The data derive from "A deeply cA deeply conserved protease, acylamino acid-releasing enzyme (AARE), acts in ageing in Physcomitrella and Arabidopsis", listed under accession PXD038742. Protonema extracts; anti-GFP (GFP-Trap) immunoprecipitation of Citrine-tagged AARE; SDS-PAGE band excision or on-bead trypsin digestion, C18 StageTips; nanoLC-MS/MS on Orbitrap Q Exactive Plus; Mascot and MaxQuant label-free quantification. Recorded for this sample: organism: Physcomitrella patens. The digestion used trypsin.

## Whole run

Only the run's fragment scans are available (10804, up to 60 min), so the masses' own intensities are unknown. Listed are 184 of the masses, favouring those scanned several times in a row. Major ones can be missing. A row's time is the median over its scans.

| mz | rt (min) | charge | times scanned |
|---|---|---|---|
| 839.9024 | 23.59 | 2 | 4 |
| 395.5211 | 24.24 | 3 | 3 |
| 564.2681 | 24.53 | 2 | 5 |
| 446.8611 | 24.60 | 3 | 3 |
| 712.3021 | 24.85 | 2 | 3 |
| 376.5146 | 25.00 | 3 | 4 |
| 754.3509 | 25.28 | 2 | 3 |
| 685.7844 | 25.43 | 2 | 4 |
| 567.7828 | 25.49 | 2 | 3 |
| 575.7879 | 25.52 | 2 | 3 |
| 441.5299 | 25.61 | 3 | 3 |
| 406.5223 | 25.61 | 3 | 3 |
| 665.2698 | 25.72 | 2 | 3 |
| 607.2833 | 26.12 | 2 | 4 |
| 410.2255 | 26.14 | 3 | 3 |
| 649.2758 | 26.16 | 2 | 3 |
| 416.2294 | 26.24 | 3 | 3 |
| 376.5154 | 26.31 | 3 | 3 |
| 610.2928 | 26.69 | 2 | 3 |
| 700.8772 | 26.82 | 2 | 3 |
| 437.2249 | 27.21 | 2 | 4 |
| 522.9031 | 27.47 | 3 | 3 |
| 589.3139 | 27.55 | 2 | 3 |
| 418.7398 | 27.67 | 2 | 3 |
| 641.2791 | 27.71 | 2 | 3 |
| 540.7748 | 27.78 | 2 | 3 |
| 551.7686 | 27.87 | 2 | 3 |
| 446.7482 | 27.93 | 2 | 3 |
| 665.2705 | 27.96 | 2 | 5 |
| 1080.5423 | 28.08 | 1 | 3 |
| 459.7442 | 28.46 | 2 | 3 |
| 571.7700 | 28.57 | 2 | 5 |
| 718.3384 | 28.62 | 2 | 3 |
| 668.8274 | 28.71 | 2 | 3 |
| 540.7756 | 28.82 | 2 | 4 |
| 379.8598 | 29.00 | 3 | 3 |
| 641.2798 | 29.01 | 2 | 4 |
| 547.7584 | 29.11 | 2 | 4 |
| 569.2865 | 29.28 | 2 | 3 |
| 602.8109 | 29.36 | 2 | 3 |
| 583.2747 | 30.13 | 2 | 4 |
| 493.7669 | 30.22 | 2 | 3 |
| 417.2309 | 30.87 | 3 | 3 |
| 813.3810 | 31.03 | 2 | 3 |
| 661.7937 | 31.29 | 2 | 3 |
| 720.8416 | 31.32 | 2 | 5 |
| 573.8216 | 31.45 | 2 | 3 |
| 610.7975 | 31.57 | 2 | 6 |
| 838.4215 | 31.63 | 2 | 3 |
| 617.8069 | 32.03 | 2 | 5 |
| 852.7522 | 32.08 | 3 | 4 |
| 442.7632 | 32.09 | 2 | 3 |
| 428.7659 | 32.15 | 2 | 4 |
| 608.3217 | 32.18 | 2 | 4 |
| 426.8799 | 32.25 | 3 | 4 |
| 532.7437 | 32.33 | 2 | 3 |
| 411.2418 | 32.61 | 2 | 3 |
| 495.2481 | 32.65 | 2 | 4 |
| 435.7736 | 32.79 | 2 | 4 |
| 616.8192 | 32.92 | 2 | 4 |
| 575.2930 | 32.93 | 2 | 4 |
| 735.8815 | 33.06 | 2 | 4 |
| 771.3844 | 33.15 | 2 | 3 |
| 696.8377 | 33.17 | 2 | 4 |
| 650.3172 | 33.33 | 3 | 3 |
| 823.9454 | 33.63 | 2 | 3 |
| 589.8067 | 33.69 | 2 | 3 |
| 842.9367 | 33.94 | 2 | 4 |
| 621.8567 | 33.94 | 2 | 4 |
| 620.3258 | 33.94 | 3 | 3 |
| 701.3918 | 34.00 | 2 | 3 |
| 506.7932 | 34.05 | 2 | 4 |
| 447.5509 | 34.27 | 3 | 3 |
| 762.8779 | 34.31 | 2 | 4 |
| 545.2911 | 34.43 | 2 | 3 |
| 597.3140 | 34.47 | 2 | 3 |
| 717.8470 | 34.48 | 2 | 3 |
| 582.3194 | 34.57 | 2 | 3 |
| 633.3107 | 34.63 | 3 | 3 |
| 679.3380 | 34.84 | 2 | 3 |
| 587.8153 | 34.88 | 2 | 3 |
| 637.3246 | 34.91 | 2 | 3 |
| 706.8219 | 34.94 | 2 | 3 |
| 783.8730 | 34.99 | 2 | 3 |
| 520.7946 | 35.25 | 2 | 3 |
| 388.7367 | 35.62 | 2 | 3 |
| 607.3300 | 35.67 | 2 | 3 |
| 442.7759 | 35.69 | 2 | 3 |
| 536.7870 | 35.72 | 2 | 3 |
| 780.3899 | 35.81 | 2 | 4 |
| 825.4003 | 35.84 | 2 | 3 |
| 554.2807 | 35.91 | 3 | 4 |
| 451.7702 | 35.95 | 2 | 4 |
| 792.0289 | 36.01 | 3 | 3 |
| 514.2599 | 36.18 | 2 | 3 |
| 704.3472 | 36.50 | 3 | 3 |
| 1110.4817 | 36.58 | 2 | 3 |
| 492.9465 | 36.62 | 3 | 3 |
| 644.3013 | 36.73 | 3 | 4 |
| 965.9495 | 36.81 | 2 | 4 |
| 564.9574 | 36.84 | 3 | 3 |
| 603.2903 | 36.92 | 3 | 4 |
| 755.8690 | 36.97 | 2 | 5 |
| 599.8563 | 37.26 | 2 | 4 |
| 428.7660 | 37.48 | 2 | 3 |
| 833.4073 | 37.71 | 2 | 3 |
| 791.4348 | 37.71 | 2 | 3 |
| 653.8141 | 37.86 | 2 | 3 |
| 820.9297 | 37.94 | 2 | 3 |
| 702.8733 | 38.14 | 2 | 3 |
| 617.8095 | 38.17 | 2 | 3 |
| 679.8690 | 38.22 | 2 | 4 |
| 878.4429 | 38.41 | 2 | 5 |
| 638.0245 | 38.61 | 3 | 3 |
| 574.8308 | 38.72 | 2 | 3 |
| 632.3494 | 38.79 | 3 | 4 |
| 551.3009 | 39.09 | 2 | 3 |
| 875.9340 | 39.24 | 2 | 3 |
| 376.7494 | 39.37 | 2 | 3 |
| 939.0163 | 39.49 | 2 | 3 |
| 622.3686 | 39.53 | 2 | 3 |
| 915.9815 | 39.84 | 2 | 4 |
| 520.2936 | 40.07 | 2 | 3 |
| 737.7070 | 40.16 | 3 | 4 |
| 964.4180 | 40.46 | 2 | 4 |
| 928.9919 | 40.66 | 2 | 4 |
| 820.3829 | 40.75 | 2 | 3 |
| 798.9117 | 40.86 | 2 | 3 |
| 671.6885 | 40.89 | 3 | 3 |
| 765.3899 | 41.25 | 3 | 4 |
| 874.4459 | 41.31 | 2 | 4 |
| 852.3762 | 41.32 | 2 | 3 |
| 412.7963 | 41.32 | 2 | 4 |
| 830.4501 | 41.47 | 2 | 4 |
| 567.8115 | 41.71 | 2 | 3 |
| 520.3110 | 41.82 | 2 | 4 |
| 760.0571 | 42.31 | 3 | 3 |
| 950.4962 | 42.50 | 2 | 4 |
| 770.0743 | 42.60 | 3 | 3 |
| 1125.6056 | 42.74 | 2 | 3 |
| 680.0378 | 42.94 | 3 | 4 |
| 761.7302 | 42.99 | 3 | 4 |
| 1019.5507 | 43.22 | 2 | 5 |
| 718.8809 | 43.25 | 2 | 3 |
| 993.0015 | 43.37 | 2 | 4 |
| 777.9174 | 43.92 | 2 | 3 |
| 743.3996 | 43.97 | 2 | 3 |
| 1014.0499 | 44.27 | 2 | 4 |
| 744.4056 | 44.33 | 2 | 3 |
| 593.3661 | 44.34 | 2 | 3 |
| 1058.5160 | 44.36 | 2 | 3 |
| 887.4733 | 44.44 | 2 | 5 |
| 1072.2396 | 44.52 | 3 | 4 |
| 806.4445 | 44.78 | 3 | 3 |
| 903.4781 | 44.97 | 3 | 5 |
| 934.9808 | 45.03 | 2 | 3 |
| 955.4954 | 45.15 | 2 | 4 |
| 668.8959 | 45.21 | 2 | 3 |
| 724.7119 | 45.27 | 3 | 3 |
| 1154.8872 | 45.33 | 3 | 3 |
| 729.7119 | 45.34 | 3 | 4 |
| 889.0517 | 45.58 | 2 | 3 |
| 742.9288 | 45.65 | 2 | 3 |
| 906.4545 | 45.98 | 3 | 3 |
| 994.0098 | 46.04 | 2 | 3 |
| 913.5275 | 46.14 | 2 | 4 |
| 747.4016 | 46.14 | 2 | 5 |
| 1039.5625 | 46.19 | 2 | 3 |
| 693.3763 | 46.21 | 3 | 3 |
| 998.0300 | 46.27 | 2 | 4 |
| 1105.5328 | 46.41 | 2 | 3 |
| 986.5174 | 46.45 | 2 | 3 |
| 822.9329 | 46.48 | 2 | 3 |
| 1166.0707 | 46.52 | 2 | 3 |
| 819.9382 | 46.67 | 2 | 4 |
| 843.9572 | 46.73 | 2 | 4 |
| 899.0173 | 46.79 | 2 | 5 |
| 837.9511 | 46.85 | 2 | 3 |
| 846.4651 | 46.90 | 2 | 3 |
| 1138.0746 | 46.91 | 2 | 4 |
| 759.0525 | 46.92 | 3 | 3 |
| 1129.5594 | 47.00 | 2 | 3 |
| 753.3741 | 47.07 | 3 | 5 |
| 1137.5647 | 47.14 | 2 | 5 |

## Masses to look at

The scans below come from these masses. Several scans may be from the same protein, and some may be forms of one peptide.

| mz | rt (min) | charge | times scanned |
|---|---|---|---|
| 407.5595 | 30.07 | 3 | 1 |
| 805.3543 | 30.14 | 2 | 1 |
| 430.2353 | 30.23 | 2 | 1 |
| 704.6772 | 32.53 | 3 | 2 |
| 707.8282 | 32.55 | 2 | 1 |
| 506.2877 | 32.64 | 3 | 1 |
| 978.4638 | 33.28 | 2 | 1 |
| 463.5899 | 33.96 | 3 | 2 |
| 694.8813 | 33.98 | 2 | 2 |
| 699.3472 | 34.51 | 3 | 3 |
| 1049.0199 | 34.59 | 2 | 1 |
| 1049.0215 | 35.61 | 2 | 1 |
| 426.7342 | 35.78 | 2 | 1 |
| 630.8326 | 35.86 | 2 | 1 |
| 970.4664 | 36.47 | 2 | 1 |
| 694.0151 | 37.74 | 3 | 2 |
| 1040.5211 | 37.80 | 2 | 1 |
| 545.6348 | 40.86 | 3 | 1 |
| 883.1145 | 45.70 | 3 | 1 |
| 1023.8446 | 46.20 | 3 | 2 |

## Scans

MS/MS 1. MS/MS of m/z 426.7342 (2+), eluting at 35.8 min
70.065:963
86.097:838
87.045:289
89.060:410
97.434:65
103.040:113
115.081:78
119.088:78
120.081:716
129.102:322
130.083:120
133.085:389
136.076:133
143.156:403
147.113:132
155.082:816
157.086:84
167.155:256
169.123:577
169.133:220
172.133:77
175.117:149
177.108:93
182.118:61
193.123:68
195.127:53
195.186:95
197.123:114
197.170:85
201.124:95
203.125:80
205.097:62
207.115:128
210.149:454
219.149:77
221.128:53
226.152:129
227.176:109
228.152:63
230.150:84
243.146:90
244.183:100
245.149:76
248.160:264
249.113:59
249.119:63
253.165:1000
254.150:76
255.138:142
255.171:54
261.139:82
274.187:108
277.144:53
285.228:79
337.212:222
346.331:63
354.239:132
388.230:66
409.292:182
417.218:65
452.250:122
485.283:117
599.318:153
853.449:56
Interpretation: GPVFGFTK (firm)
Protein: Uncharacterized protein (LOC112273588, A9TJ15, Physcomitrium patens)
Interpreted peaks:
m/z 70.065: Imm-P
m/z 120.081: Imm-F
m/z 129.102: y1-H2O
m/z 147.113: y1
m/z 155.082: b2
m/z 226.152: a3
m/z 230.150: y2-H2O
m/z 248.160: y2
m/z 254.150: b3
m/z 452.250: y4
m/z 599.318: y5

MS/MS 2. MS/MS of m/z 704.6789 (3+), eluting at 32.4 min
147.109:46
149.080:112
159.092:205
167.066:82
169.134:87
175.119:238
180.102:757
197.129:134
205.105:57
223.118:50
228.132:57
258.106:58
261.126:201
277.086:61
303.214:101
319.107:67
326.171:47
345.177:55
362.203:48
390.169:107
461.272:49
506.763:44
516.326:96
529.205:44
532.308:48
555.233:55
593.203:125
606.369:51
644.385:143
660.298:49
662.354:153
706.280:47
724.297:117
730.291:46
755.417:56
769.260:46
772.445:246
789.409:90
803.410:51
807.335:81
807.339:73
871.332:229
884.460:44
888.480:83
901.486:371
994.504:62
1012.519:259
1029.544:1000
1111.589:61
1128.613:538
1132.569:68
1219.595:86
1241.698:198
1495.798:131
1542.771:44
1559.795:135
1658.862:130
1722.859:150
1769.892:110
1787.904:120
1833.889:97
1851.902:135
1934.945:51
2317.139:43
Interpretation: LM(+15.99)EYGNM(+15.99)LVQEQQNVKR (firm)
Protein: a variant or close relative of Ribulose bisphosphate carboxylase/oxygenase activase, chloroplastic (LOC112286590, A9TBP0, Physcomitrium patens)
Interpreted peaks:
m/z 175.119: y1
m/z 197.129: b2-CH4SO
m/z 261.126: b2
m/z 277.086: int. M(+15.99)E
m/z 303.214: y2
m/z 319.107: int. GNM(+15.99)
m/z 326.171: b3-CH4SO
m/z 390.169: b3
m/z 506.763: y8-NH3²⁺
m/z 516.326: y4
m/z 644.385: y5
m/z 660.298: b6-CH4SO
m/z 706.280: b6-H2O
m/z 724.297: b6
m/z 755.417: y6-NH3
m/z 772.445: y6
m/z 807.335: b7-CH4SO
m/z 871.332: b7
m/z 884.460: y7-NH3
m/z 901.486: y7
m/z 1012.519: y8-NH3
m/z 1029.544: y8
m/z 1111.589: y9-NH3
m/z 1128.613: y9
m/z 1241.698: y10
m/z 1495.798: y13-CH4SO
m/z 1542.771: y13-NH3
m/z 1559.795: y13
m/z 1658.862: y14-CH4SO
m/z 1722.859: y14
m/z 1787.904: y15-CH4SO
m/z 1833.889: y15-H2O
m/z 1851.902: y15
m/z 1934.945: y16-CH4SO

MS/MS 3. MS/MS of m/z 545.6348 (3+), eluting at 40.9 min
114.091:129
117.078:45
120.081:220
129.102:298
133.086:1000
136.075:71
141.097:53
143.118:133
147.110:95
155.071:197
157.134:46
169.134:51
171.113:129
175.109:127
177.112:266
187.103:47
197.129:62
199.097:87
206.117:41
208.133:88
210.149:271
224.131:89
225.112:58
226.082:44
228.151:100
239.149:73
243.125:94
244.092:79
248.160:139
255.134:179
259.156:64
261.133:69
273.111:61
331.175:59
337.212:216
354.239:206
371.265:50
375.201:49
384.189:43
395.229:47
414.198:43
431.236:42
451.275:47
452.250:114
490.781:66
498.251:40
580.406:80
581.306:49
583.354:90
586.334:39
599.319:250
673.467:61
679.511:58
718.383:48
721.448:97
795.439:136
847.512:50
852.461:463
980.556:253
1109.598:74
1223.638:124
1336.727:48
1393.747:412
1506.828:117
Relative to scan 1, this peptide measures about 782.43 Da heavier. The peaks in common include that scan's y2, y4 and y5.
Interpretation: GALGLNEKGPVFGFTK (firm)
Protein: Uncharacterized protein (LOC112273588, A9TJ15, Physcomitrium patens)
Interpreted peaks:
m/z 120.081: Imm-F
m/z 129.102: y1-H2O
m/z 248.160: y2
m/z 395.229: y3
m/z 414.198: int. GLNE
m/z 452.250: y4
m/z 490.781: y9²⁺
m/z 581.306: y5-H2O
m/z 599.319: y5
m/z 795.439: y7
m/z 852.461: y8
m/z 980.556: y9
m/z 1109.598: y10
m/z 1223.638: y11
m/z 1336.727: y12
m/z 1393.747: y13
m/z 1506.828: y14

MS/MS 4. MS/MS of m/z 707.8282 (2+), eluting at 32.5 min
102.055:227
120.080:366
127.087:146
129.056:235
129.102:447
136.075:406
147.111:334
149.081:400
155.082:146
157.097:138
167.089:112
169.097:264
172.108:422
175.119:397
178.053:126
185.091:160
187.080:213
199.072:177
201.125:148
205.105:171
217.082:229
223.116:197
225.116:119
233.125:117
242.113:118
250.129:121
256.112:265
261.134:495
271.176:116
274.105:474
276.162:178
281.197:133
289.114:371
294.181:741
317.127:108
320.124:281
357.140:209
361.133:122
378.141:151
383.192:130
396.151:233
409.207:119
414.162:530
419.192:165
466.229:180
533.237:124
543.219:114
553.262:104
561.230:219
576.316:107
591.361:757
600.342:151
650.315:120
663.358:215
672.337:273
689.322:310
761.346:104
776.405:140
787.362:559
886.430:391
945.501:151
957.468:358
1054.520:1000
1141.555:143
Interpretation: SGESPAVDSYQFK (firm)
Protein: DnaJ-like protein (LOC112289656, A0A2K1JP22, Physcomitrium patens)
Interpreted peaks:
m/z 102.055: Imm-E
m/z 120.080: Imm-F
m/z 129.102: y1-H2O
m/z 136.075: Imm-Y
m/z 147.111: y1
m/z 274.105: b3
m/z 294.181: y2
m/z 361.133: b4
m/z 383.192: int. PAVD
m/z 672.337: y5
m/z 787.362: y6
m/z 886.430: y7
m/z 957.468: y8
m/z 1054.520: y9
m/z 1141.555: y10

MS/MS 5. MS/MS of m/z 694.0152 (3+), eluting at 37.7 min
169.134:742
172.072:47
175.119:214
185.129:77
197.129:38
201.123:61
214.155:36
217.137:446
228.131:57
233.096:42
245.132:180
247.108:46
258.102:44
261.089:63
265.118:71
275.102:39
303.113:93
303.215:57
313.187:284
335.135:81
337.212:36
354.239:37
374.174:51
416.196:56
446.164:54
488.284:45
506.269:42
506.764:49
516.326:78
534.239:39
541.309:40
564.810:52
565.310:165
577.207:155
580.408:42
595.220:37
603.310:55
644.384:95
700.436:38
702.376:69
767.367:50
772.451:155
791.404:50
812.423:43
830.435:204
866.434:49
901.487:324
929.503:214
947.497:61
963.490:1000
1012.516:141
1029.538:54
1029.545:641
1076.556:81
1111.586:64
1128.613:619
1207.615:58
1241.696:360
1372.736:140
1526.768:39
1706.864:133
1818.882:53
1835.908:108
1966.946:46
Against scan 2, the neutral mass is about 31.99 Da lighter. Shared peaks include that scan's y2, y4, y5, y6, y7, y8, y9 and y10.
Interpretation: LMEYGNMLVQEQQNVKR (firm)
Protein: a variant or close relative of Ribulose bisphosphate carboxylase/oxygenase activase, chloroplastic (LOC112286590, A9TBP0, Physcomitrium patens)
Interpreted peaks:
m/z 172.072: int. GN
m/z 175.119: y1
m/z 217.137: a2
m/z 233.096: int. ME-CO
m/z 245.132: b2
m/z 261.089: int. ME
m/z 303.113: int. GNM
m/z 303.215: y2
m/z 335.135: int. YGN
m/z 374.174: b3
m/z 416.196: int. GNML
m/z 506.269: y8-H2O²⁺
m/z 506.764: y8-NH3²⁺
m/z 516.326: y4
m/z 564.810: y9²⁺
m/z 644.384: y5
m/z 772.451: y6
m/z 901.487: y7
m/z 1012.516: y8-NH3
m/z 1029.545: y8
m/z 1111.586: y9-NH3
m/z 1128.613: y9
m/z 1241.696: y10
m/z 1372.736: y11
m/z 1526.768: y13-NH3
m/z 1706.864: y14
m/z 1818.882: y15-NH3
m/z 1835.908: y15
m/z 1966.946: y16
Probable second peptide in the scan: IAQIPVSDGYLGR/2 at m/z 694.88, with b2 185.129, b3 313.187, y5 565.310, y7 767.367, y8 866.434, y9 963.490

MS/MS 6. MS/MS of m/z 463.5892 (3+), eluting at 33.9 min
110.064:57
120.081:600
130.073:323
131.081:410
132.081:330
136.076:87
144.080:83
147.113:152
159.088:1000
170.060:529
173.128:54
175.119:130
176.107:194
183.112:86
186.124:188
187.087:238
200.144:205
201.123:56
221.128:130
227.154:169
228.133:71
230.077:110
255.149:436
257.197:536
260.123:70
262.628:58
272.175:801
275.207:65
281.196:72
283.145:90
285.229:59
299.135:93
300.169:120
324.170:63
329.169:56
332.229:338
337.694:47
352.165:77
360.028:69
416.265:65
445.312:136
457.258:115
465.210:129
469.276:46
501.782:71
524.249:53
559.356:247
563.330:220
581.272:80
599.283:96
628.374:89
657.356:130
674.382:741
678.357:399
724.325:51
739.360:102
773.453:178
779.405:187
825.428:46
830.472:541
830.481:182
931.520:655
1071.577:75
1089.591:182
Interpretation: WISATGVDNIGKK (firm)
Protein: a variant or close relative of Ribulose bisphosphate carboxylase/oxygenase activase, chloroplastic (LOC112286590, A9TBP0, Physcomitrium patens)
Interpreted peaks:
m/z 147.113: y1
m/z 257.197: y2-H2O
m/z 260.123: int. SAT
m/z 272.175: a2
m/z 275.207: y2
m/z 300.169: b2
m/z 332.229: y3
m/z 337.694: y6²⁺
m/z 445.312: y4
m/z 457.258: y9-H2O²⁺
m/z 501.782: y10²⁺
m/z 559.356: y5
m/z 657.356: y6-NH3
m/z 674.382: y6
m/z 773.453: y7
m/z 830.472: y8
m/z 931.520: y9
m/z 1071.577: y11-H2O
m/z 1089.591: y11

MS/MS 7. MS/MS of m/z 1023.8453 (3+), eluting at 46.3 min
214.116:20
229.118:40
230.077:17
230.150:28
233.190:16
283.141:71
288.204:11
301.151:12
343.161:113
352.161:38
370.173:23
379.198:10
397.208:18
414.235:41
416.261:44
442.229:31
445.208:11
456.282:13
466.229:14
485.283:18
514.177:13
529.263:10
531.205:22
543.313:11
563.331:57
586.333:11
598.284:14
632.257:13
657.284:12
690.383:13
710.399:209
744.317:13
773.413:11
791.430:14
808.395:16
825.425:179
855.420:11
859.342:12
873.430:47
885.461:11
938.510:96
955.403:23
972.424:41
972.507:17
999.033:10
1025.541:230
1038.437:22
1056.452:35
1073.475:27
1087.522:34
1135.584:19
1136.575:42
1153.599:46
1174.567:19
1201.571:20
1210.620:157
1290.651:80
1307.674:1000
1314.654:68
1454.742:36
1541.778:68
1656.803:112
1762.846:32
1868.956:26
Interpretation: LDNVSDDNVTKLVDSFPGQSIDFFGALR (firm)
Protein: a variant or close relative of Ribulose bisphosphate carboxylase/oxygenase activase, chloroplastic (LOC112286590, A9TBP0, Physcomitrium patens)
Interpreted peaks:
m/z 229.118: b2
m/z 230.077: int. DN
m/z 230.150: int. TK
m/z 283.141: int. PGQ
m/z 288.204: y2
m/z 301.151: int. NVS
m/z 343.161: b3
m/z 370.173: int. PGQS
m/z 414.235: a4
m/z 416.261: y4
m/z 442.229: b4
m/z 456.282: int. KLVD
m/z 529.263: b5
m/z 563.331: y5
m/z 598.284: int. PGQSID
m/z 710.399: y6
m/z 808.395: b15²⁺
m/z 825.425: y7
m/z 938.510: y8
m/z 955.403: b9-NH3
m/z 972.424: b9
m/z 999.033: y18²⁺
m/z 1025.541: y9
m/z 1056.452: b10-NH3
m/z 1073.475: b10
m/z 1135.584: y10-H2O
m/z 1136.575: y10-NH3
m/z 1153.599: y10
m/z 1201.571: b11
m/z 1210.620: y11
m/z 1290.651: y12-NH3
m/z 1307.674: y12
m/z 1314.654: b12
m/z 1454.742: y13
m/z 1541.778: y14
m/z 1656.803: y15
m/z 1762.846: b16
m/z 1868.956: y17

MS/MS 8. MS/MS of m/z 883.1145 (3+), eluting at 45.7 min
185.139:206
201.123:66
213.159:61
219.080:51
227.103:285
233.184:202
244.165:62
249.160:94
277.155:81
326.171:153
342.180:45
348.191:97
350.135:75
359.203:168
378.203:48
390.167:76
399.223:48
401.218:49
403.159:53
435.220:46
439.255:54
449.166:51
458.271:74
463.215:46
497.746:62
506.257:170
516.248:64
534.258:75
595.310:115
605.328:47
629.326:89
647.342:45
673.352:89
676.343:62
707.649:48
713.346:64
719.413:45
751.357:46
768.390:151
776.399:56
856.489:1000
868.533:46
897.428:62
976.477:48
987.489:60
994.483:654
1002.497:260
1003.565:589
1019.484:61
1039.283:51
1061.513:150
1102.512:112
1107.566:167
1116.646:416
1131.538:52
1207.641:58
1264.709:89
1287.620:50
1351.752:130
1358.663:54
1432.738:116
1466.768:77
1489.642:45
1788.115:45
Interpretation: LYITYFADDIPEVLPEYVASNSK (firm)
Protein: DnaJ-like protein (LOC112289656, A0A2K1JP22, Physcomitrium patens)
Interpreted peaks:
m/z 249.160: a2
m/z 277.155: b2
m/z 326.171: int. DIP
m/z 348.191: y3
m/z 378.203: int. YIT
m/z 390.167: int. PEY
m/z 435.220: y4
m/z 439.255: int. IPEV
m/z 449.166: int. FADD
m/z 497.746: y9²⁺
m/z 506.257: y5
m/z 595.310: y11-NH3²⁺
m/z 605.328: y6
m/z 751.357: y7-NH3
m/z 768.390: y7
m/z 897.428: y8
m/z 976.477: y9-H2O
m/z 987.489: b8
m/z 994.483: y9
m/z 1102.512: b9
m/z 1107.566: y10
m/z 1432.738: y13
Probable second peptide in the scan: ALLDSFLFPTTVVPSR/2 at m/z 881.99, with y3 359.203, y4 458.271, b6 647.342, y8 856.489, y9 1003.565, y10 1116.646

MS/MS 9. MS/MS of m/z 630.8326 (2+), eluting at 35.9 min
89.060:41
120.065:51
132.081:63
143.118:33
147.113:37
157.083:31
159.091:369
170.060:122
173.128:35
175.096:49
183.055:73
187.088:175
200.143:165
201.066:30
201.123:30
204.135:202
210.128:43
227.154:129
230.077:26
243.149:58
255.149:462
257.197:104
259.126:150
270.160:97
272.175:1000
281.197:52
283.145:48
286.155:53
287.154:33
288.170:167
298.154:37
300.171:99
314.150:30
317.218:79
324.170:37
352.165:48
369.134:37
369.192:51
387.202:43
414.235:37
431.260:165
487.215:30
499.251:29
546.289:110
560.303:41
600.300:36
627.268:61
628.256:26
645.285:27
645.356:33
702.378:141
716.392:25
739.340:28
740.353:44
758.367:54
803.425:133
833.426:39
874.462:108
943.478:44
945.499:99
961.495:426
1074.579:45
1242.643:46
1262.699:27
Compared with scan 6, the neutral mass is about 128.10 Da lighter. Shared peaks include that scan's b2 and y1. Moved by the same mass: scan 6's y3 to 204.135 (y2 here), y4 to 317.218 (y3 here), y5 to 431.260 (y4 here), y6 to 546.289 (y5 here), y7 to 645.356 (y6 here).
Interpretation: WISATGVDNIGK (firm)
Protein: a variant or close relative of Ribulose bisphosphate carboxylase/oxygenase activase, chloroplastic (LOC112286590, A9TBP0, Physcomitrium patens)
Interpreted peaks:
m/z 147.113: y1
m/z 159.091: Imm-W
m/z 173.128: int. IS-CO
m/z 201.123: int. IS
m/z 204.135: y2
m/z 230.077: int. DN
m/z 272.175: a2
m/z 300.171: b2
m/z 317.218: y3
m/z 369.192: b3-H2O
m/z 387.202: b3
m/z 414.235: y4-NH3
m/z 431.260: y4
m/z 546.289: y5
m/z 645.356: y6
m/z 702.378: y7
m/z 803.425: y8
m/z 874.462: y9
m/z 943.478: y10-H2O
m/z 961.495: y10
m/z 1074.579: y11

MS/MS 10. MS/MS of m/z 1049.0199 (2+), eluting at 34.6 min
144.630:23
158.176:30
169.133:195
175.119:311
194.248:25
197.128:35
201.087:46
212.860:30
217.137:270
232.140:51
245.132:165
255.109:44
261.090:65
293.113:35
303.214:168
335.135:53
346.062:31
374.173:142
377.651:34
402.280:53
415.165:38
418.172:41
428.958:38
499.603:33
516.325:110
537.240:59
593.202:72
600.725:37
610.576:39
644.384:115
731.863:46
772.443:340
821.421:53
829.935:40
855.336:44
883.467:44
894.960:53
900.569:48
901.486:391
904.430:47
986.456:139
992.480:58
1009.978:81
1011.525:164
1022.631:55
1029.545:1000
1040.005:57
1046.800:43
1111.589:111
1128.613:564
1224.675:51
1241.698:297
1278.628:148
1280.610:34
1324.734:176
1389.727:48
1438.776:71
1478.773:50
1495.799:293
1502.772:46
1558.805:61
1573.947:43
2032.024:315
Interpretation: LMEYGNM(+15.99)LVQEQQNVKR as its M+1 isotope (firm)
Protein: a variant or close relative of Ribulose bisphosphate carboxylase/oxygenase activase, chloroplastic (LOC112286590, A9TBP0, Physcomitrium patens)
Interpreted peaks:
m/z 175.119: y1
m/z 217.137: a2
m/z 245.132: b2
m/z 261.090: int. ME
m/z 293.113: int. EY
m/z 303.214: y2
m/z 335.135: int. YGN
m/z 374.173: b3
m/z 402.280: y3
m/z 516.325: y4
m/z 537.240: b4
m/z 644.384: y5
m/z 772.443: y6
m/z 855.336: b7
m/z 883.467: y7-H2O
m/z 901.486: y7
m/z 904.430: b8-CH4SO
m/z 1011.525: y8-H2O
m/z 1029.545: y8
m/z 1040.005: parent-NH3²⁺
m/z 1111.589: y9-NH3
m/z 1128.613: y9
m/z 1224.675: y10-NH3
m/z 1241.698: y10
m/z 1324.734: y11-CH4SO
m/z 1438.776: y12-CH4SO
m/z 1495.799: y13-CH4SO
m/z 1502.772: y12

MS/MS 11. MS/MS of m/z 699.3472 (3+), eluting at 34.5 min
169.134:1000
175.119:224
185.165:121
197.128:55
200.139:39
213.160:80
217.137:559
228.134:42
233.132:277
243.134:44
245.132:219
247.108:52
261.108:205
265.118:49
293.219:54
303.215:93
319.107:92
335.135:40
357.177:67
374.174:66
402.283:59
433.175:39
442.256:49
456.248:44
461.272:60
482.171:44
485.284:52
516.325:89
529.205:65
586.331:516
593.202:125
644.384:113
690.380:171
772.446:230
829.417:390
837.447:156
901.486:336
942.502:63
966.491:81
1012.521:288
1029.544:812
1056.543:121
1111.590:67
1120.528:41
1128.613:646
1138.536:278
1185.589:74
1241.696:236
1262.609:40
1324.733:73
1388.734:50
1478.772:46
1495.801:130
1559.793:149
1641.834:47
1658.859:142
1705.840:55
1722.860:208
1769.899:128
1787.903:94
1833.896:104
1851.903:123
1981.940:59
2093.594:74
Against scan 2, this peptide measures about 16.00 Da lighter. Shared peaks include scan 2's y6, y7, y8, y9, y10, y13, y14 and y15. Moved by the same mass: scan 2's b2 to 245.132, b3 to 374.174.
Interpretation: LMEYGNM(+15.99)LVQEQQNVKR (firm)
Protein: a variant or close relative of Ribulose bisphosphate carboxylase/oxygenase activase, chloroplastic (LOC112286590, A9TBP0, Physcomitrium patens)
Interpreted peaks:
m/z 175.119: y1
m/z 200.139: int. VQ-CO
m/z 217.137: a2
m/z 228.134: int. VQ
m/z 245.132: b2
m/z 303.215: y2
m/z 319.107: int. GNM(+15.99)
m/z 335.135: int. YGN
m/z 357.177: int. VQE
m/z 374.174: b3
m/z 402.283: y3
m/z 482.171: int. YGNM(+15.99)
m/z 516.325: y4
m/z 644.384: y5
m/z 772.446: y6
m/z 901.486: y7
m/z 1012.521: y8-NH3
m/z 1029.544: y8
m/z 1111.590: y9-NH3
m/z 1128.613: y9
m/z 1241.696: y10
m/z 1324.733: y11-CH4SO
m/z 1388.734: y11
m/z 1495.801: y13-CH4SO
m/z 1559.793: y13
m/z 1658.859: y14-CH4SO
m/z 1705.840: y14-NH3
m/z 1722.860: y14
m/z 1787.903: y15-CH4SO
m/z 1833.896: y15-H2O
m/z 1851.903: y15
Probable second peptide in the scan: VLENLGADPSNIR/2 at m/z 699.37, with b2 213.160, b4 456.248, y5 586.331, y8 829.417, y9 942.502, y10 1056.543, y11 1185.589

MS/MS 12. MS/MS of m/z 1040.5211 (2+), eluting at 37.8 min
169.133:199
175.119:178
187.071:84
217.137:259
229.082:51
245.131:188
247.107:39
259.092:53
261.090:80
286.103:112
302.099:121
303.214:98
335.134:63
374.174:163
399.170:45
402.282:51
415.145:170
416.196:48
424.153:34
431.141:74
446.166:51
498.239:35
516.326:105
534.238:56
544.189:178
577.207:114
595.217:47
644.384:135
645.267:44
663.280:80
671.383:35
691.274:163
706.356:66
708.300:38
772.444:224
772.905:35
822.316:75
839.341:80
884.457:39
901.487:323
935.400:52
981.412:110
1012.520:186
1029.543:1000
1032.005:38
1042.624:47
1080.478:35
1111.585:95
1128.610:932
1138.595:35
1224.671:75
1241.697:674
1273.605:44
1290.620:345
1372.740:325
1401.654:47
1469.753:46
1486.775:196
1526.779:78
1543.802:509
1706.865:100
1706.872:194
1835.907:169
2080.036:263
The same neutral mass as scan 5, in a different charge state and at about the same time. The peaks in common include scan 5's y6, y7, y8, y9, y10, y11, y14 and y15.
Interpretation: LMEYGNMLVQEQQNVKR (firm)
Protein: a variant or close relative of Ribulose bisphosphate carboxylase/oxygenase activase, chloroplastic (LOC112286590, A9TBP0, Physcomitrium patens)
Interpreted peaks:
m/z 175.119: y1
m/z 217.137: a2
m/z 245.131: b2
m/z 261.090: int. ME
m/z 303.214: y2
m/z 335.134: int. YGN
m/z 374.174: b3
m/z 402.282: y3
m/z 416.196: int. GNML
m/z 424.153: int. MEY
m/z 516.326: y4
m/z 644.384: y5
m/z 691.274: b6-NH3
m/z 708.300: b6
m/z 772.444: y6
m/z 822.316: b7-NH3
m/z 839.341: b7
m/z 884.457: y7-NH3
m/z 901.487: y7
m/z 935.400: b8-NH3
m/z 1012.520: y8-NH3
m/z 1029.543: y8
m/z 1032.005: parent-NH3²⁺
m/z 1111.585: y9-NH3
m/z 1128.610: y9
m/z 1224.671: y10-NH3
m/z 1241.697: y10
m/z 1372.740: y11
m/z 1469.753: y12-NH3
m/z 1486.775: y12
m/z 1526.779: y13-NH3
m/z 1543.802: y13
m/z 1706.865: y14
m/z 1835.907: y15
m/z 2080.036: parent

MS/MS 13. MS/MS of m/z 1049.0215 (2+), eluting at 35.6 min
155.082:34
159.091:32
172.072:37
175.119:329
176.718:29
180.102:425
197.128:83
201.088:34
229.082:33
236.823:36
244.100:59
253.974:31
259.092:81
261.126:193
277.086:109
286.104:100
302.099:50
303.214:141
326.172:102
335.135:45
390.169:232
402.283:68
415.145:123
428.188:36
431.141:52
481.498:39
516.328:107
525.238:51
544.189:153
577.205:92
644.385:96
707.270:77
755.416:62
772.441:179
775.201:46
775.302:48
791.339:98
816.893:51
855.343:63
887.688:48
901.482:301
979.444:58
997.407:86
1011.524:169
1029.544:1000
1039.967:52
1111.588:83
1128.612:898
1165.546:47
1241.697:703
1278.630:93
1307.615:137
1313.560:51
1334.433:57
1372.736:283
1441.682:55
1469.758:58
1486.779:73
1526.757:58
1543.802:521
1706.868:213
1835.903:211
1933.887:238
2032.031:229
Interpretation: LM(+15.99)EYGNMLVQEQQNVKR as its M+1 isotope (firm)
Protein: a variant or close relative of Ribulose bisphosphate carboxylase/oxygenase activase, chloroplastic (LOC112286590, A9TBP0, Physcomitrium patens)
Interpreted peaks:
m/z 172.072: int. GN
m/z 175.119: y1
m/z 197.128: b2-CH4SO
m/z 261.126: b2
m/z 277.086: int. M(+15.99)E
m/z 303.214: y2
m/z 326.172: b3-CH4SO
m/z 335.135: int. YGN
m/z 390.169: b3
m/z 402.283: y3
m/z 516.328: y4
m/z 644.385: y5
m/z 707.270: b6-NH3
m/z 755.416: y6-NH3
m/z 772.441: y6
m/z 791.339: b7-CH4SO
m/z 855.343: b7
m/z 901.482: y7
m/z 1011.524: y8-H2O
m/z 1029.544: y8
m/z 1111.588: y9-NH3
m/z 1128.612: y9
m/z 1241.697: y10
m/z 1372.736: y11
m/z 1469.758: y12-NH3
m/z 1486.779: y12
m/z 1543.802: y13
m/z 1706.868: y14
m/z 1835.903: y15

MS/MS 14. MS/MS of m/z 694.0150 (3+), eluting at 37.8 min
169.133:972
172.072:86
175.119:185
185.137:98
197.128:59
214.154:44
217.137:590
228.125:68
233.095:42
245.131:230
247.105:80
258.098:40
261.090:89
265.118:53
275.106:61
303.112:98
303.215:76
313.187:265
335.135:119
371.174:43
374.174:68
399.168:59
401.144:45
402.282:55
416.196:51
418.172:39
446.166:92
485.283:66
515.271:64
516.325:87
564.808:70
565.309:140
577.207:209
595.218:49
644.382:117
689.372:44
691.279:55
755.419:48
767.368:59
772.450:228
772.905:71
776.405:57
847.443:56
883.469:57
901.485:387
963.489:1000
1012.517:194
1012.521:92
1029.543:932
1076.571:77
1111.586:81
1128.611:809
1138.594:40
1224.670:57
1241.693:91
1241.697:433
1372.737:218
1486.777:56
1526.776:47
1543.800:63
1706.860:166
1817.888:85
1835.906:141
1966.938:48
Same precursor as scan 5 and at about the same time. Recurring here: scan 5's y8, y9, y9²⁺, y10, y11, y14, y15 and y16.
Interpretation: LMEYGNMLVQEQQNVKR (firm)
Protein: a variant or close relative of Ribulose bisphosphate carboxylase/oxygenase activase, chloroplastic (LOC112286590, A9TBP0, Physcomitrium patens)
Interpreted peaks:
m/z 172.072: int. GN
m/z 175.119: y1
m/z 217.137: a2
m/z 233.095: int. ME-CO
m/z 245.131: b2
m/z 261.090: int. ME
m/z 303.112: int. GNM
m/z 303.215: y2
m/z 335.135: int. YGN
m/z 374.174: b3
m/z 402.282: y3
m/z 416.196: int. GNML
m/z 515.271: y8²⁺
m/z 516.325: y4
m/z 564.808: y9²⁺
m/z 644.382: y5
m/z 691.279: b6-NH3
m/z 755.419: y6-NH3
m/z 883.469: y7-H2O
m/z 901.485: y7
m/z 1012.517: y8-NH3
m/z 1029.543: y8
m/z 1111.586: y9-NH3
m/z 1128.611: y9
m/z 1224.670: y10-NH3
m/z 1241.697: y10
m/z 1372.737: y11
m/z 1486.777: y12
m/z 1526.776: y13-NH3
m/z 1543.800: y13
m/z 1706.860: y14
m/z 1817.888: y15-H2O
m/z 1835.906: y15
m/z 1966.938: y16
Probable second peptide in the scan: IAQIPVSDGYLGR/2 at m/z 694.88, with b3 313.187, y5 565.309, y7 767.368, y9 963.489, y10 1076.571

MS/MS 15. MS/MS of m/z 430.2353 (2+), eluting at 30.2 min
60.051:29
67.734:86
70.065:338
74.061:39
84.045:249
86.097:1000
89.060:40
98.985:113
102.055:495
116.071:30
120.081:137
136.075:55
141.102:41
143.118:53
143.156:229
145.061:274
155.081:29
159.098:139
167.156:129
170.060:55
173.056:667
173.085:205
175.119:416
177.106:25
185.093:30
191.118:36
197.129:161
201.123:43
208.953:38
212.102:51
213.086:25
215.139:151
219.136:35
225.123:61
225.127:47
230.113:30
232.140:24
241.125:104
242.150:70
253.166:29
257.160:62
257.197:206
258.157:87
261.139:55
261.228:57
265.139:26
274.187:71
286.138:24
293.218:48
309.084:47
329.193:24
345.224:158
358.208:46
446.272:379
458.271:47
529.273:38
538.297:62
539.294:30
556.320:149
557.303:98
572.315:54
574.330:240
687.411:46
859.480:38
Interpretation: no peptide assigned

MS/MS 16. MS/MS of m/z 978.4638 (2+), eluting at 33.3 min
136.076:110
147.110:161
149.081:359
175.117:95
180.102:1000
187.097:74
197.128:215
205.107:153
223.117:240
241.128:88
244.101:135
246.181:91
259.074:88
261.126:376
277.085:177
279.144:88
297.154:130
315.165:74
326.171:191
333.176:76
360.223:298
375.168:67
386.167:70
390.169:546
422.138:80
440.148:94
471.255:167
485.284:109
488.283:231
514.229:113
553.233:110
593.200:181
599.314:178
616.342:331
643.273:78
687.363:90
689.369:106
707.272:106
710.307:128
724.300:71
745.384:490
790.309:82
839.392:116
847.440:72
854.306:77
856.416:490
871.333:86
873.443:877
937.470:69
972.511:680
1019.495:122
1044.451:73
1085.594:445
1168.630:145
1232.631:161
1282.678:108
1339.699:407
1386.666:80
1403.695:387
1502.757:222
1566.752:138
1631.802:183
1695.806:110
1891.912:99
Compared with scan 2, the neutral mass is about 156.10 Da lighter. Shared peaks include scan 2's b2, b3, b6 and b7. Moved by the same mass: that scan's y4 to 360.223 (y3 here), y5 to 488.283 (y4 here), y6 to 616.342 (y5 here), y7 to 745.384 (y6 here), y8 to 873.443 (y7 here).
Interpretation: LM(+15.99)EYGNM(+15.99)LVQEQQNVK (firm)
Protein: a variant or close relative of Ribulose bisphosphate carboxylase/oxygenase activase, chloroplastic (LOC112286590, A9TBP0, Physcomitrium patens)
Interpreted peaks:
m/z 136.076: Imm-Y
m/z 197.128: b2-CH4SO
m/z 246.181: y2
m/z 259.074: int. M(+15.99)E-H2O
m/z 261.126: b2
m/z 277.085: int. M(+15.99)E
m/z 326.171: b3-CH4SO
m/z 360.223: y3
m/z 375.168: int. NM(+15.99)L
m/z 386.167: int. QEQ
m/z 390.169: b3
m/z 422.138: int. M(+15.99)EY-H2O
m/z 440.148: int. M(+15.99)EY
m/z 471.255: y4-NH3
m/z 488.283: y4
m/z 514.229: int. QEQQ
m/z 553.233: b4
m/z 599.314: y5-NH3
m/z 616.342: y5
m/z 707.272: b6-NH3
m/z 724.300: b6
m/z 745.384: y6
m/z 839.392: y14-H2O²⁺
m/z 854.306: b7-NH3
m/z 856.416: y7-NH3
m/z 871.333: b7
m/z 873.443: y7
m/z 972.511: y8
m/z 1085.594: y9
m/z 1168.630: y10-CH4SO
m/z 1232.631: y10
m/z 1282.678: y11-CH4SO
m/z 1339.699: y12-CH4SO
m/z 1386.666: y12-NH3
m/z 1403.695: y12
m/z 1502.757: y13-CH4SO
m/z 1566.752: y13
m/z 1631.802: y14-CH4SO
m/z 1695.806: y14

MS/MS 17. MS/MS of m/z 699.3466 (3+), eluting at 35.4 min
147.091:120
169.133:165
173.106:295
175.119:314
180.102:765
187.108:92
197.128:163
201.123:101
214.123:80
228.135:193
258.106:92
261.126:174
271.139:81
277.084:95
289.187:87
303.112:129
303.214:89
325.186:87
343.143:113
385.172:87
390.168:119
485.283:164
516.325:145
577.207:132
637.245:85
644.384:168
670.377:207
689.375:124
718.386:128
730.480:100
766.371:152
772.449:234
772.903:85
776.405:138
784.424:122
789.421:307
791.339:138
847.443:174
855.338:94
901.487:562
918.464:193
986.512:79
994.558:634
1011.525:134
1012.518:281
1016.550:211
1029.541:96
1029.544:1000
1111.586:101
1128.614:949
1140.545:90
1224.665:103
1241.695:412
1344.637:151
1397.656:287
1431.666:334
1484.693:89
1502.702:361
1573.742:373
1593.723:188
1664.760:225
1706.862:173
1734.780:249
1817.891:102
Same precursor as scan 11. A modification may sit on another residue here, which would move the fragments between the two sites. Shared peaks include that scan's y2, y4, y5, y6, y7, y8, y9 and y10.
Interpretation: LM(+15.99)EYGNMLVQEQQNVKR (firm)
Protein: a variant or close relative of Ribulose bisphosphate carboxylase/oxygenase activase, chloroplastic (LOC112286590, A9TBP0, Physcomitrium patens)
Interpreted peaks:
m/z 175.119: y1
m/z 197.128: b2-CH4SO
m/z 261.126: b2
m/z 303.112: int. GNM
m/z 303.214: y2
m/z 390.168: b3
m/z 516.325: y4
m/z 644.384: y5
m/z 772.449: y6
m/z 791.339: b7-CH4SO
m/z 855.338: b7
m/z 901.487: y7
m/z 918.464: y15²⁺
m/z 1011.525: y8-H2O
m/z 1012.518: y8-NH3
m/z 1029.544: y8
m/z 1111.586: y9-NH3
m/z 1128.614: y9
m/z 1224.665: y10-NH3
m/z 1241.695: y10
m/z 1706.862: y14
m/z 1817.891: y15-H2O

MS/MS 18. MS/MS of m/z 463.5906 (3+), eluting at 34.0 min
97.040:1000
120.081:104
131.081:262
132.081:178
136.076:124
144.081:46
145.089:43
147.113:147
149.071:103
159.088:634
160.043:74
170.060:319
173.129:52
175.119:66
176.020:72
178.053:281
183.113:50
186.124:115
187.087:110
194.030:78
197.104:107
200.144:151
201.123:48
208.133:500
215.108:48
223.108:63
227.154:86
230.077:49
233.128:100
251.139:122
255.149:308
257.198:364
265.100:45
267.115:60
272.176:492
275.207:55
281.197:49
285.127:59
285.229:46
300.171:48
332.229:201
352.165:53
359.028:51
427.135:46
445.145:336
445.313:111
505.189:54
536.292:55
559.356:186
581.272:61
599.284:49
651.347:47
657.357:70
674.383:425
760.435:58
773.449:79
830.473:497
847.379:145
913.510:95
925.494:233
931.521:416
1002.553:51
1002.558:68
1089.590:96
Same precursor as scan 6 and at about the same time. Shared peaks include scan 6's y3, y4, y5, y6, y7, y8, y9 and y11.
Interpretation: WISATGVDNIGKK (firm)
Protein: a variant or close relative of Ribulose bisphosphate carboxylase/oxygenase activase, chloroplastic (LOC112286590, A9TBP0, Physcomitrium patens)
Interpreted peaks:
m/z 147.113: y1
m/z 257.198: y2-H2O
m/z 272.176: a2
m/z 275.207: y2
m/z 300.171: b2
m/z 332.229: y3
m/z 445.313: y4
m/z 536.292: y11-H2O²⁺
m/z 559.356: y5
m/z 657.357: y6-NH3
m/z 674.383: y6
m/z 773.449: y7
m/z 830.473: y8
m/z 913.510: y9-H2O
m/z 931.521: y9
m/z 1002.558: y10
m/z 1089.590: y11

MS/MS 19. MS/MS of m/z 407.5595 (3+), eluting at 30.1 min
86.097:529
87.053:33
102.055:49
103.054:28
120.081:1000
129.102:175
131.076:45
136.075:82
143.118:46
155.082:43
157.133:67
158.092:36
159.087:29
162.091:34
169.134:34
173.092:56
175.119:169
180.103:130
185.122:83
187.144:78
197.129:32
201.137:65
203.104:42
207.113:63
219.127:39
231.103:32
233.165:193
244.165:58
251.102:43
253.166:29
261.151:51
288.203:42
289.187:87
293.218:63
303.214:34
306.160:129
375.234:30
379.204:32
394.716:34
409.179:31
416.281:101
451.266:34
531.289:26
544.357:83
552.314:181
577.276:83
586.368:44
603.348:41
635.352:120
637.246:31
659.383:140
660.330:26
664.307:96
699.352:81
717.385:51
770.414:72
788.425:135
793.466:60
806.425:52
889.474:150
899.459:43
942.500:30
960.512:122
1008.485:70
Interpretation: FLATEDQIRK (firm)
Protein: DnaJ-like protein (LOC112289656, A0A2K1JP22, Physcomitrium patens)
Interpreted peaks:
m/z 86.097: Imm-L/I
m/z 102.055: Imm-E
m/z 120.081: Imm-F
m/z 129.102: y1-H2O
m/z 155.082: int. AT-H2O
m/z 173.092: int. AT
m/z 233.165: a2
m/z 303.214: y2
m/z 394.716: y6²⁺
m/z 544.357: y4
m/z 659.383: y5
m/z 770.414: y6-H2O
m/z 788.425: y6
m/z 889.474: y7
m/z 942.500: y8-H2O
m/z 960.512: y8

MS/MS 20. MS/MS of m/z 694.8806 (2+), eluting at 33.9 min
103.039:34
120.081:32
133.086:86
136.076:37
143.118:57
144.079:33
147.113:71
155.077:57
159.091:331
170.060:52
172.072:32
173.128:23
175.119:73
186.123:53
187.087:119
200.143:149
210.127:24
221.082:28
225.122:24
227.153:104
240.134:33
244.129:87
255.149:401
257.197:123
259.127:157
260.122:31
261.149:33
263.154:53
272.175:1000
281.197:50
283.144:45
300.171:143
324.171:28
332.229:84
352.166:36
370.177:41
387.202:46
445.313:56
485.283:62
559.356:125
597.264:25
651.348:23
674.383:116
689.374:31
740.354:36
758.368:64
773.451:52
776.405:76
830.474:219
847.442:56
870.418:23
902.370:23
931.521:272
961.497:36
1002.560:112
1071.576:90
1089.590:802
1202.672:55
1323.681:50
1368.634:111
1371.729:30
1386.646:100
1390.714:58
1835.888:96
Same neutral mass as scan 6, at another charge and at about the same time. Shared peaks include that scan's y3, y4, y5, y6, y7, y8, y9 and y11.
Interpretation: WISATGVDNIGKK (firm)
Protein: a variant or close relative of Ribulose bisphosphate carboxylase/oxygenase activase, chloroplastic (LOC112286590, A9TBP0, Physcomitrium patens)
Interpreted peaks:
m/z 147.113: y1
m/z 159.091: Imm-W
m/z 186.123: int. GK
m/z 257.197: y2-H2O
m/z 260.122: int. SAT
m/z 272.175: a2
m/z 300.171: b2
m/z 332.229: y3
m/z 387.202: b3
m/z 445.313: y4
m/z 559.356: y5
m/z 674.383: y6
m/z 773.451: y7
m/z 830.474: y8
m/z 931.521: y9
m/z 1002.560: y10
m/z 1071.576: y11-H2O
m/z 1089.590: y11
m/z 1202.672: y12

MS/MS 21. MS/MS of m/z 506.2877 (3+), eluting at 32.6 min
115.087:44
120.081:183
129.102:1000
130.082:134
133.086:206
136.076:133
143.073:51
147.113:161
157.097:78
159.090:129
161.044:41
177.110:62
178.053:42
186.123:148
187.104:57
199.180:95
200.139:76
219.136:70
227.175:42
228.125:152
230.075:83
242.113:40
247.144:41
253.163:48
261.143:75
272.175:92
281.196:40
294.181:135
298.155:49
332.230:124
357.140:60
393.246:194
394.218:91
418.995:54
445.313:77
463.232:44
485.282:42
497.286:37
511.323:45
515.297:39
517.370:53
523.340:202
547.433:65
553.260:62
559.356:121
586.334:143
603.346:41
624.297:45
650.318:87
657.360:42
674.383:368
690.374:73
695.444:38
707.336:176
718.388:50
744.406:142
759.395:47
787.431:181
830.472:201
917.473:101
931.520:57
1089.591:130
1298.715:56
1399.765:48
Relative to scan 18, this peptide measures about 128.09 Da heavier. Recurring here: scan 18's y1, y3, y4, y5, y6, y8, y9 and y11.
Interpretation: KWISATGVDNIGKK (firm)
Protein: a variant or close relative of Ribulose bisphosphate carboxylase/oxygenase activase, chloroplastic (LOC112286590, A9TBP0, Physcomitrium patens)
Interpreted peaks:
m/z 129.102: y1-H2O
m/z 147.113: y1
m/z 159.090: Imm-W
m/z 298.155: b2-NH3
m/z 332.230: y3
m/z 445.313: y4
m/z 497.286: b4-H2O
m/z 515.297: b4
m/z 559.356: y5
m/z 586.334: b5
m/z 657.360: y6-NH3
m/z 674.383: y6
m/z 744.406: b7
m/z 830.472: y8
m/z 931.520: y9
m/z 1089.591: y11

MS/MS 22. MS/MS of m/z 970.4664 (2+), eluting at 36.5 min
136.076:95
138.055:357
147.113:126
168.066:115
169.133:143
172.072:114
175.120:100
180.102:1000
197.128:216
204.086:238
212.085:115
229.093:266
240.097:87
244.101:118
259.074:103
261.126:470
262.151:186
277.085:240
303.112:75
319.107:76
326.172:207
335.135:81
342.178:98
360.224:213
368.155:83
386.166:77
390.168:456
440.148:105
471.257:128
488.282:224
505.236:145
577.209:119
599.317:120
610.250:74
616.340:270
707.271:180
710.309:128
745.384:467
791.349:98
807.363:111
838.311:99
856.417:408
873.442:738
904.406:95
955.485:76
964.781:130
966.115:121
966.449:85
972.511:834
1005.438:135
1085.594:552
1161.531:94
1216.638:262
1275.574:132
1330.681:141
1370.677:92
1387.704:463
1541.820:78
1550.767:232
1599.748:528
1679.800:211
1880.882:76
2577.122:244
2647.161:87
Relative to scan 16, the neutral mass is about 15.99 Da lighter. Shared peaks include that scan's b3, y3, y4, y5, y6, y7, y8 and y9. Moved by the same mass: scan 16's y10 to 1216.638, y12 to 1387.704, y13 to 1550.767, y14 to 1679.800.
Interpretation: LM(+15.99)EYGNMLVQEQQNVK (firm)
Protein: a variant or close relative of Ribulose bisphosphate carboxylase/oxygenase activase, chloroplastic (LOC112286590, A9TBP0, Physcomitrium patens)
Interpreted peaks:
m/z 136.076: Imm-Y
m/z 147.113: y1
m/z 172.072: int. GN
m/z 197.128: b2-CH4SO
m/z 259.074: int. M(+15.99)E-H2O
m/z 261.126: b2
m/z 277.085: int. M(+15.99)E
m/z 303.112: int. GNM
m/z 326.172: b3-CH4SO
m/z 335.135: int. YGN
m/z 342.178: int. QNV
m/z 360.224: y3
m/z 368.155: int. QEQ-H2O
m/z 386.166: int. QEQ
m/z 390.168: b3
m/z 440.148: int. M(+15.99)EY
m/z 471.257: y4-NH3
m/z 488.282: y4
m/z 599.317: y5-NH3
m/z 610.250: b5
m/z 616.340: y5
m/z 707.271: b6-NH3
m/z 745.384: y6
m/z 838.311: b7-NH3
m/z 856.417: y7-NH3
m/z 873.442: y7
m/z 955.485: y8-NH3
m/z 972.511: y8
m/z 1085.594: y9
m/z 1216.638: y10
m/z 1330.681: y11
m/z 1370.677: y12-NH3
m/z 1387.704: y12
m/z 1550.767: y13
m/z 1679.800: y14

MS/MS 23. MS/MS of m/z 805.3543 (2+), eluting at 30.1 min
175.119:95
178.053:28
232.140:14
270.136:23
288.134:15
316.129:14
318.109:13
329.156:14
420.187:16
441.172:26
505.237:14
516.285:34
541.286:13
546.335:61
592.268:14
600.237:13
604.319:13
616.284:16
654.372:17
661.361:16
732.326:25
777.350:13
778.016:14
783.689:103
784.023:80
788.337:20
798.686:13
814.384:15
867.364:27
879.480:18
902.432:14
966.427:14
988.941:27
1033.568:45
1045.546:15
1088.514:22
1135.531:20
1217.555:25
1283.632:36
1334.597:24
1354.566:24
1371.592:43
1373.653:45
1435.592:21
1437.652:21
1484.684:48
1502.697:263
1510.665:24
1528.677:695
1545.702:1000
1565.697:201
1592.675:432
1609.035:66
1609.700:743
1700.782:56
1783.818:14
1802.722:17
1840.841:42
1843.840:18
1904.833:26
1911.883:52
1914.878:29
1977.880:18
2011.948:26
Interpretation: no confident match

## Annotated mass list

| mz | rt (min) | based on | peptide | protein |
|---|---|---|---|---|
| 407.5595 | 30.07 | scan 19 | FLATEDQIRK | DnaJ-like protein (A0A2K1JP22) |
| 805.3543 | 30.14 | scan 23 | unassigned | - |
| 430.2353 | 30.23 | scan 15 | unassigned | - |
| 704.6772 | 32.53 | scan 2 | LM(+15.99)EYGNM(+15.99)LVQEQQNVKR | a variant or close relative of Ribulose bisphosphate carboxylase/oxygenase activase, chloroplastic (A9TBP0) |
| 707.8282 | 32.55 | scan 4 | SGESPAVDSYQFK | DnaJ-like protein (A0A2K1JP22) |
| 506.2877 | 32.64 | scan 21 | KWISATGVDNIGKK | a variant or close relative of Ribulose bisphosphate carboxylase/oxygenase activase, chloroplastic (A9TBP0) |
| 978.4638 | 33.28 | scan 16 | LM(+15.99)EYGNM(+15.99)LVQEQQNVK | a variant or close relative of Ribulose bisphosphate carboxylase/oxygenase activase, chloroplastic (A9TBP0) |
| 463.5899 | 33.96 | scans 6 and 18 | WISATGVDNIGKK | a variant or close relative of Ribulose bisphosphate carboxylase/oxygenase activase, chloroplastic (A9TBP0) |
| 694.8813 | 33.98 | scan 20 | WISATGVDNIGKK | a variant or close relative of Ribulose bisphosphate carboxylase/oxygenase activase, chloroplastic (A9TBP0) |
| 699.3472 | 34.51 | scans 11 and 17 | LMEYGNM(+15.99)LVQEQQNVKR | a variant or close relative of Ribulose bisphosphate carboxylase/oxygenase activase, chloroplastic (A9TBP0) |
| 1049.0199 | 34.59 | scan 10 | LMEYGNM(+15.99)LVQEQQNVKR as its M+1 isotope | a variant or close relative of Ribulose bisphosphate carboxylase/oxygenase activase, chloroplastic (A9TBP0) |
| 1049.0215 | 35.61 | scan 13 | LM(+15.99)EYGNMLVQEQQNVKR as its M+1 isotope | a variant or close relative of Ribulose bisphosphate carboxylase/oxygenase activase, chloroplastic (A9TBP0) |
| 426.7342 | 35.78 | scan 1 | GPVFGFTK | Uncharacterized protein (A9TJ15) |
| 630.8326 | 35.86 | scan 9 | WISATGVDNIGK | a variant or close relative of Ribulose bisphosphate carboxylase/oxygenase activase, chloroplastic (A9TBP0) |
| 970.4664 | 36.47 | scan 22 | LM(+15.99)EYGNMLVQEQQNVK | a variant or close relative of Ribulose bisphosphate carboxylase/oxygenase activase, chloroplastic (A9TBP0) |
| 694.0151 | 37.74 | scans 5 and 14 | LMEYGNMLVQEQQNVKR | a variant or close relative of Ribulose bisphosphate carboxylase/oxygenase activase, chloroplastic (A9TBP0) |
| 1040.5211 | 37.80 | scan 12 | LMEYGNMLVQEQQNVKR | a variant or close relative of Ribulose bisphosphate carboxylase/oxygenase activase, chloroplastic (A9TBP0) |
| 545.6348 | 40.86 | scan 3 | GALGLNEKGPVFGFTK | Uncharacterized protein (A9TJ15) |
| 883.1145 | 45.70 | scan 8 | LYITYFADDIPEVLPEYVASNSK | DnaJ-like protein (A0A2K1JP22) |
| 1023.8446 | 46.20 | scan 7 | LDNVSDDNVTKLVDSFPGQSIDFFGALR | a variant or close relative of Ribulose bisphosphate carboxylase/oxygenase activase, chloroplastic (A9TBP0) |

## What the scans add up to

- Scans 1 and 3: 2 peptides of Uncharacterized protein (LOC112273588, A9TJ15, Physcomitrium patens). These scans cover residues 190-205 of its 279 residues.
- Scans 2, 5, 6, 7, 9, 10, 11, 12, 13, 14, 16, 17, 18, 20, 21 and 22: 6 peptides of Ribulose bisphosphate carboxylase/oxygenase activase, chloroplastic (LOC112286590, A9TBP0, Physcomitrium patens) or of its close relatives.
- Scans 4, 8 and 19: 3 peptides of DnaJ-like protein (LOC112289656, A0A2K1JP22, Physcomitrium patens). These scans cover residues 8-30, 72-84 and 109-118 of its 699 residues.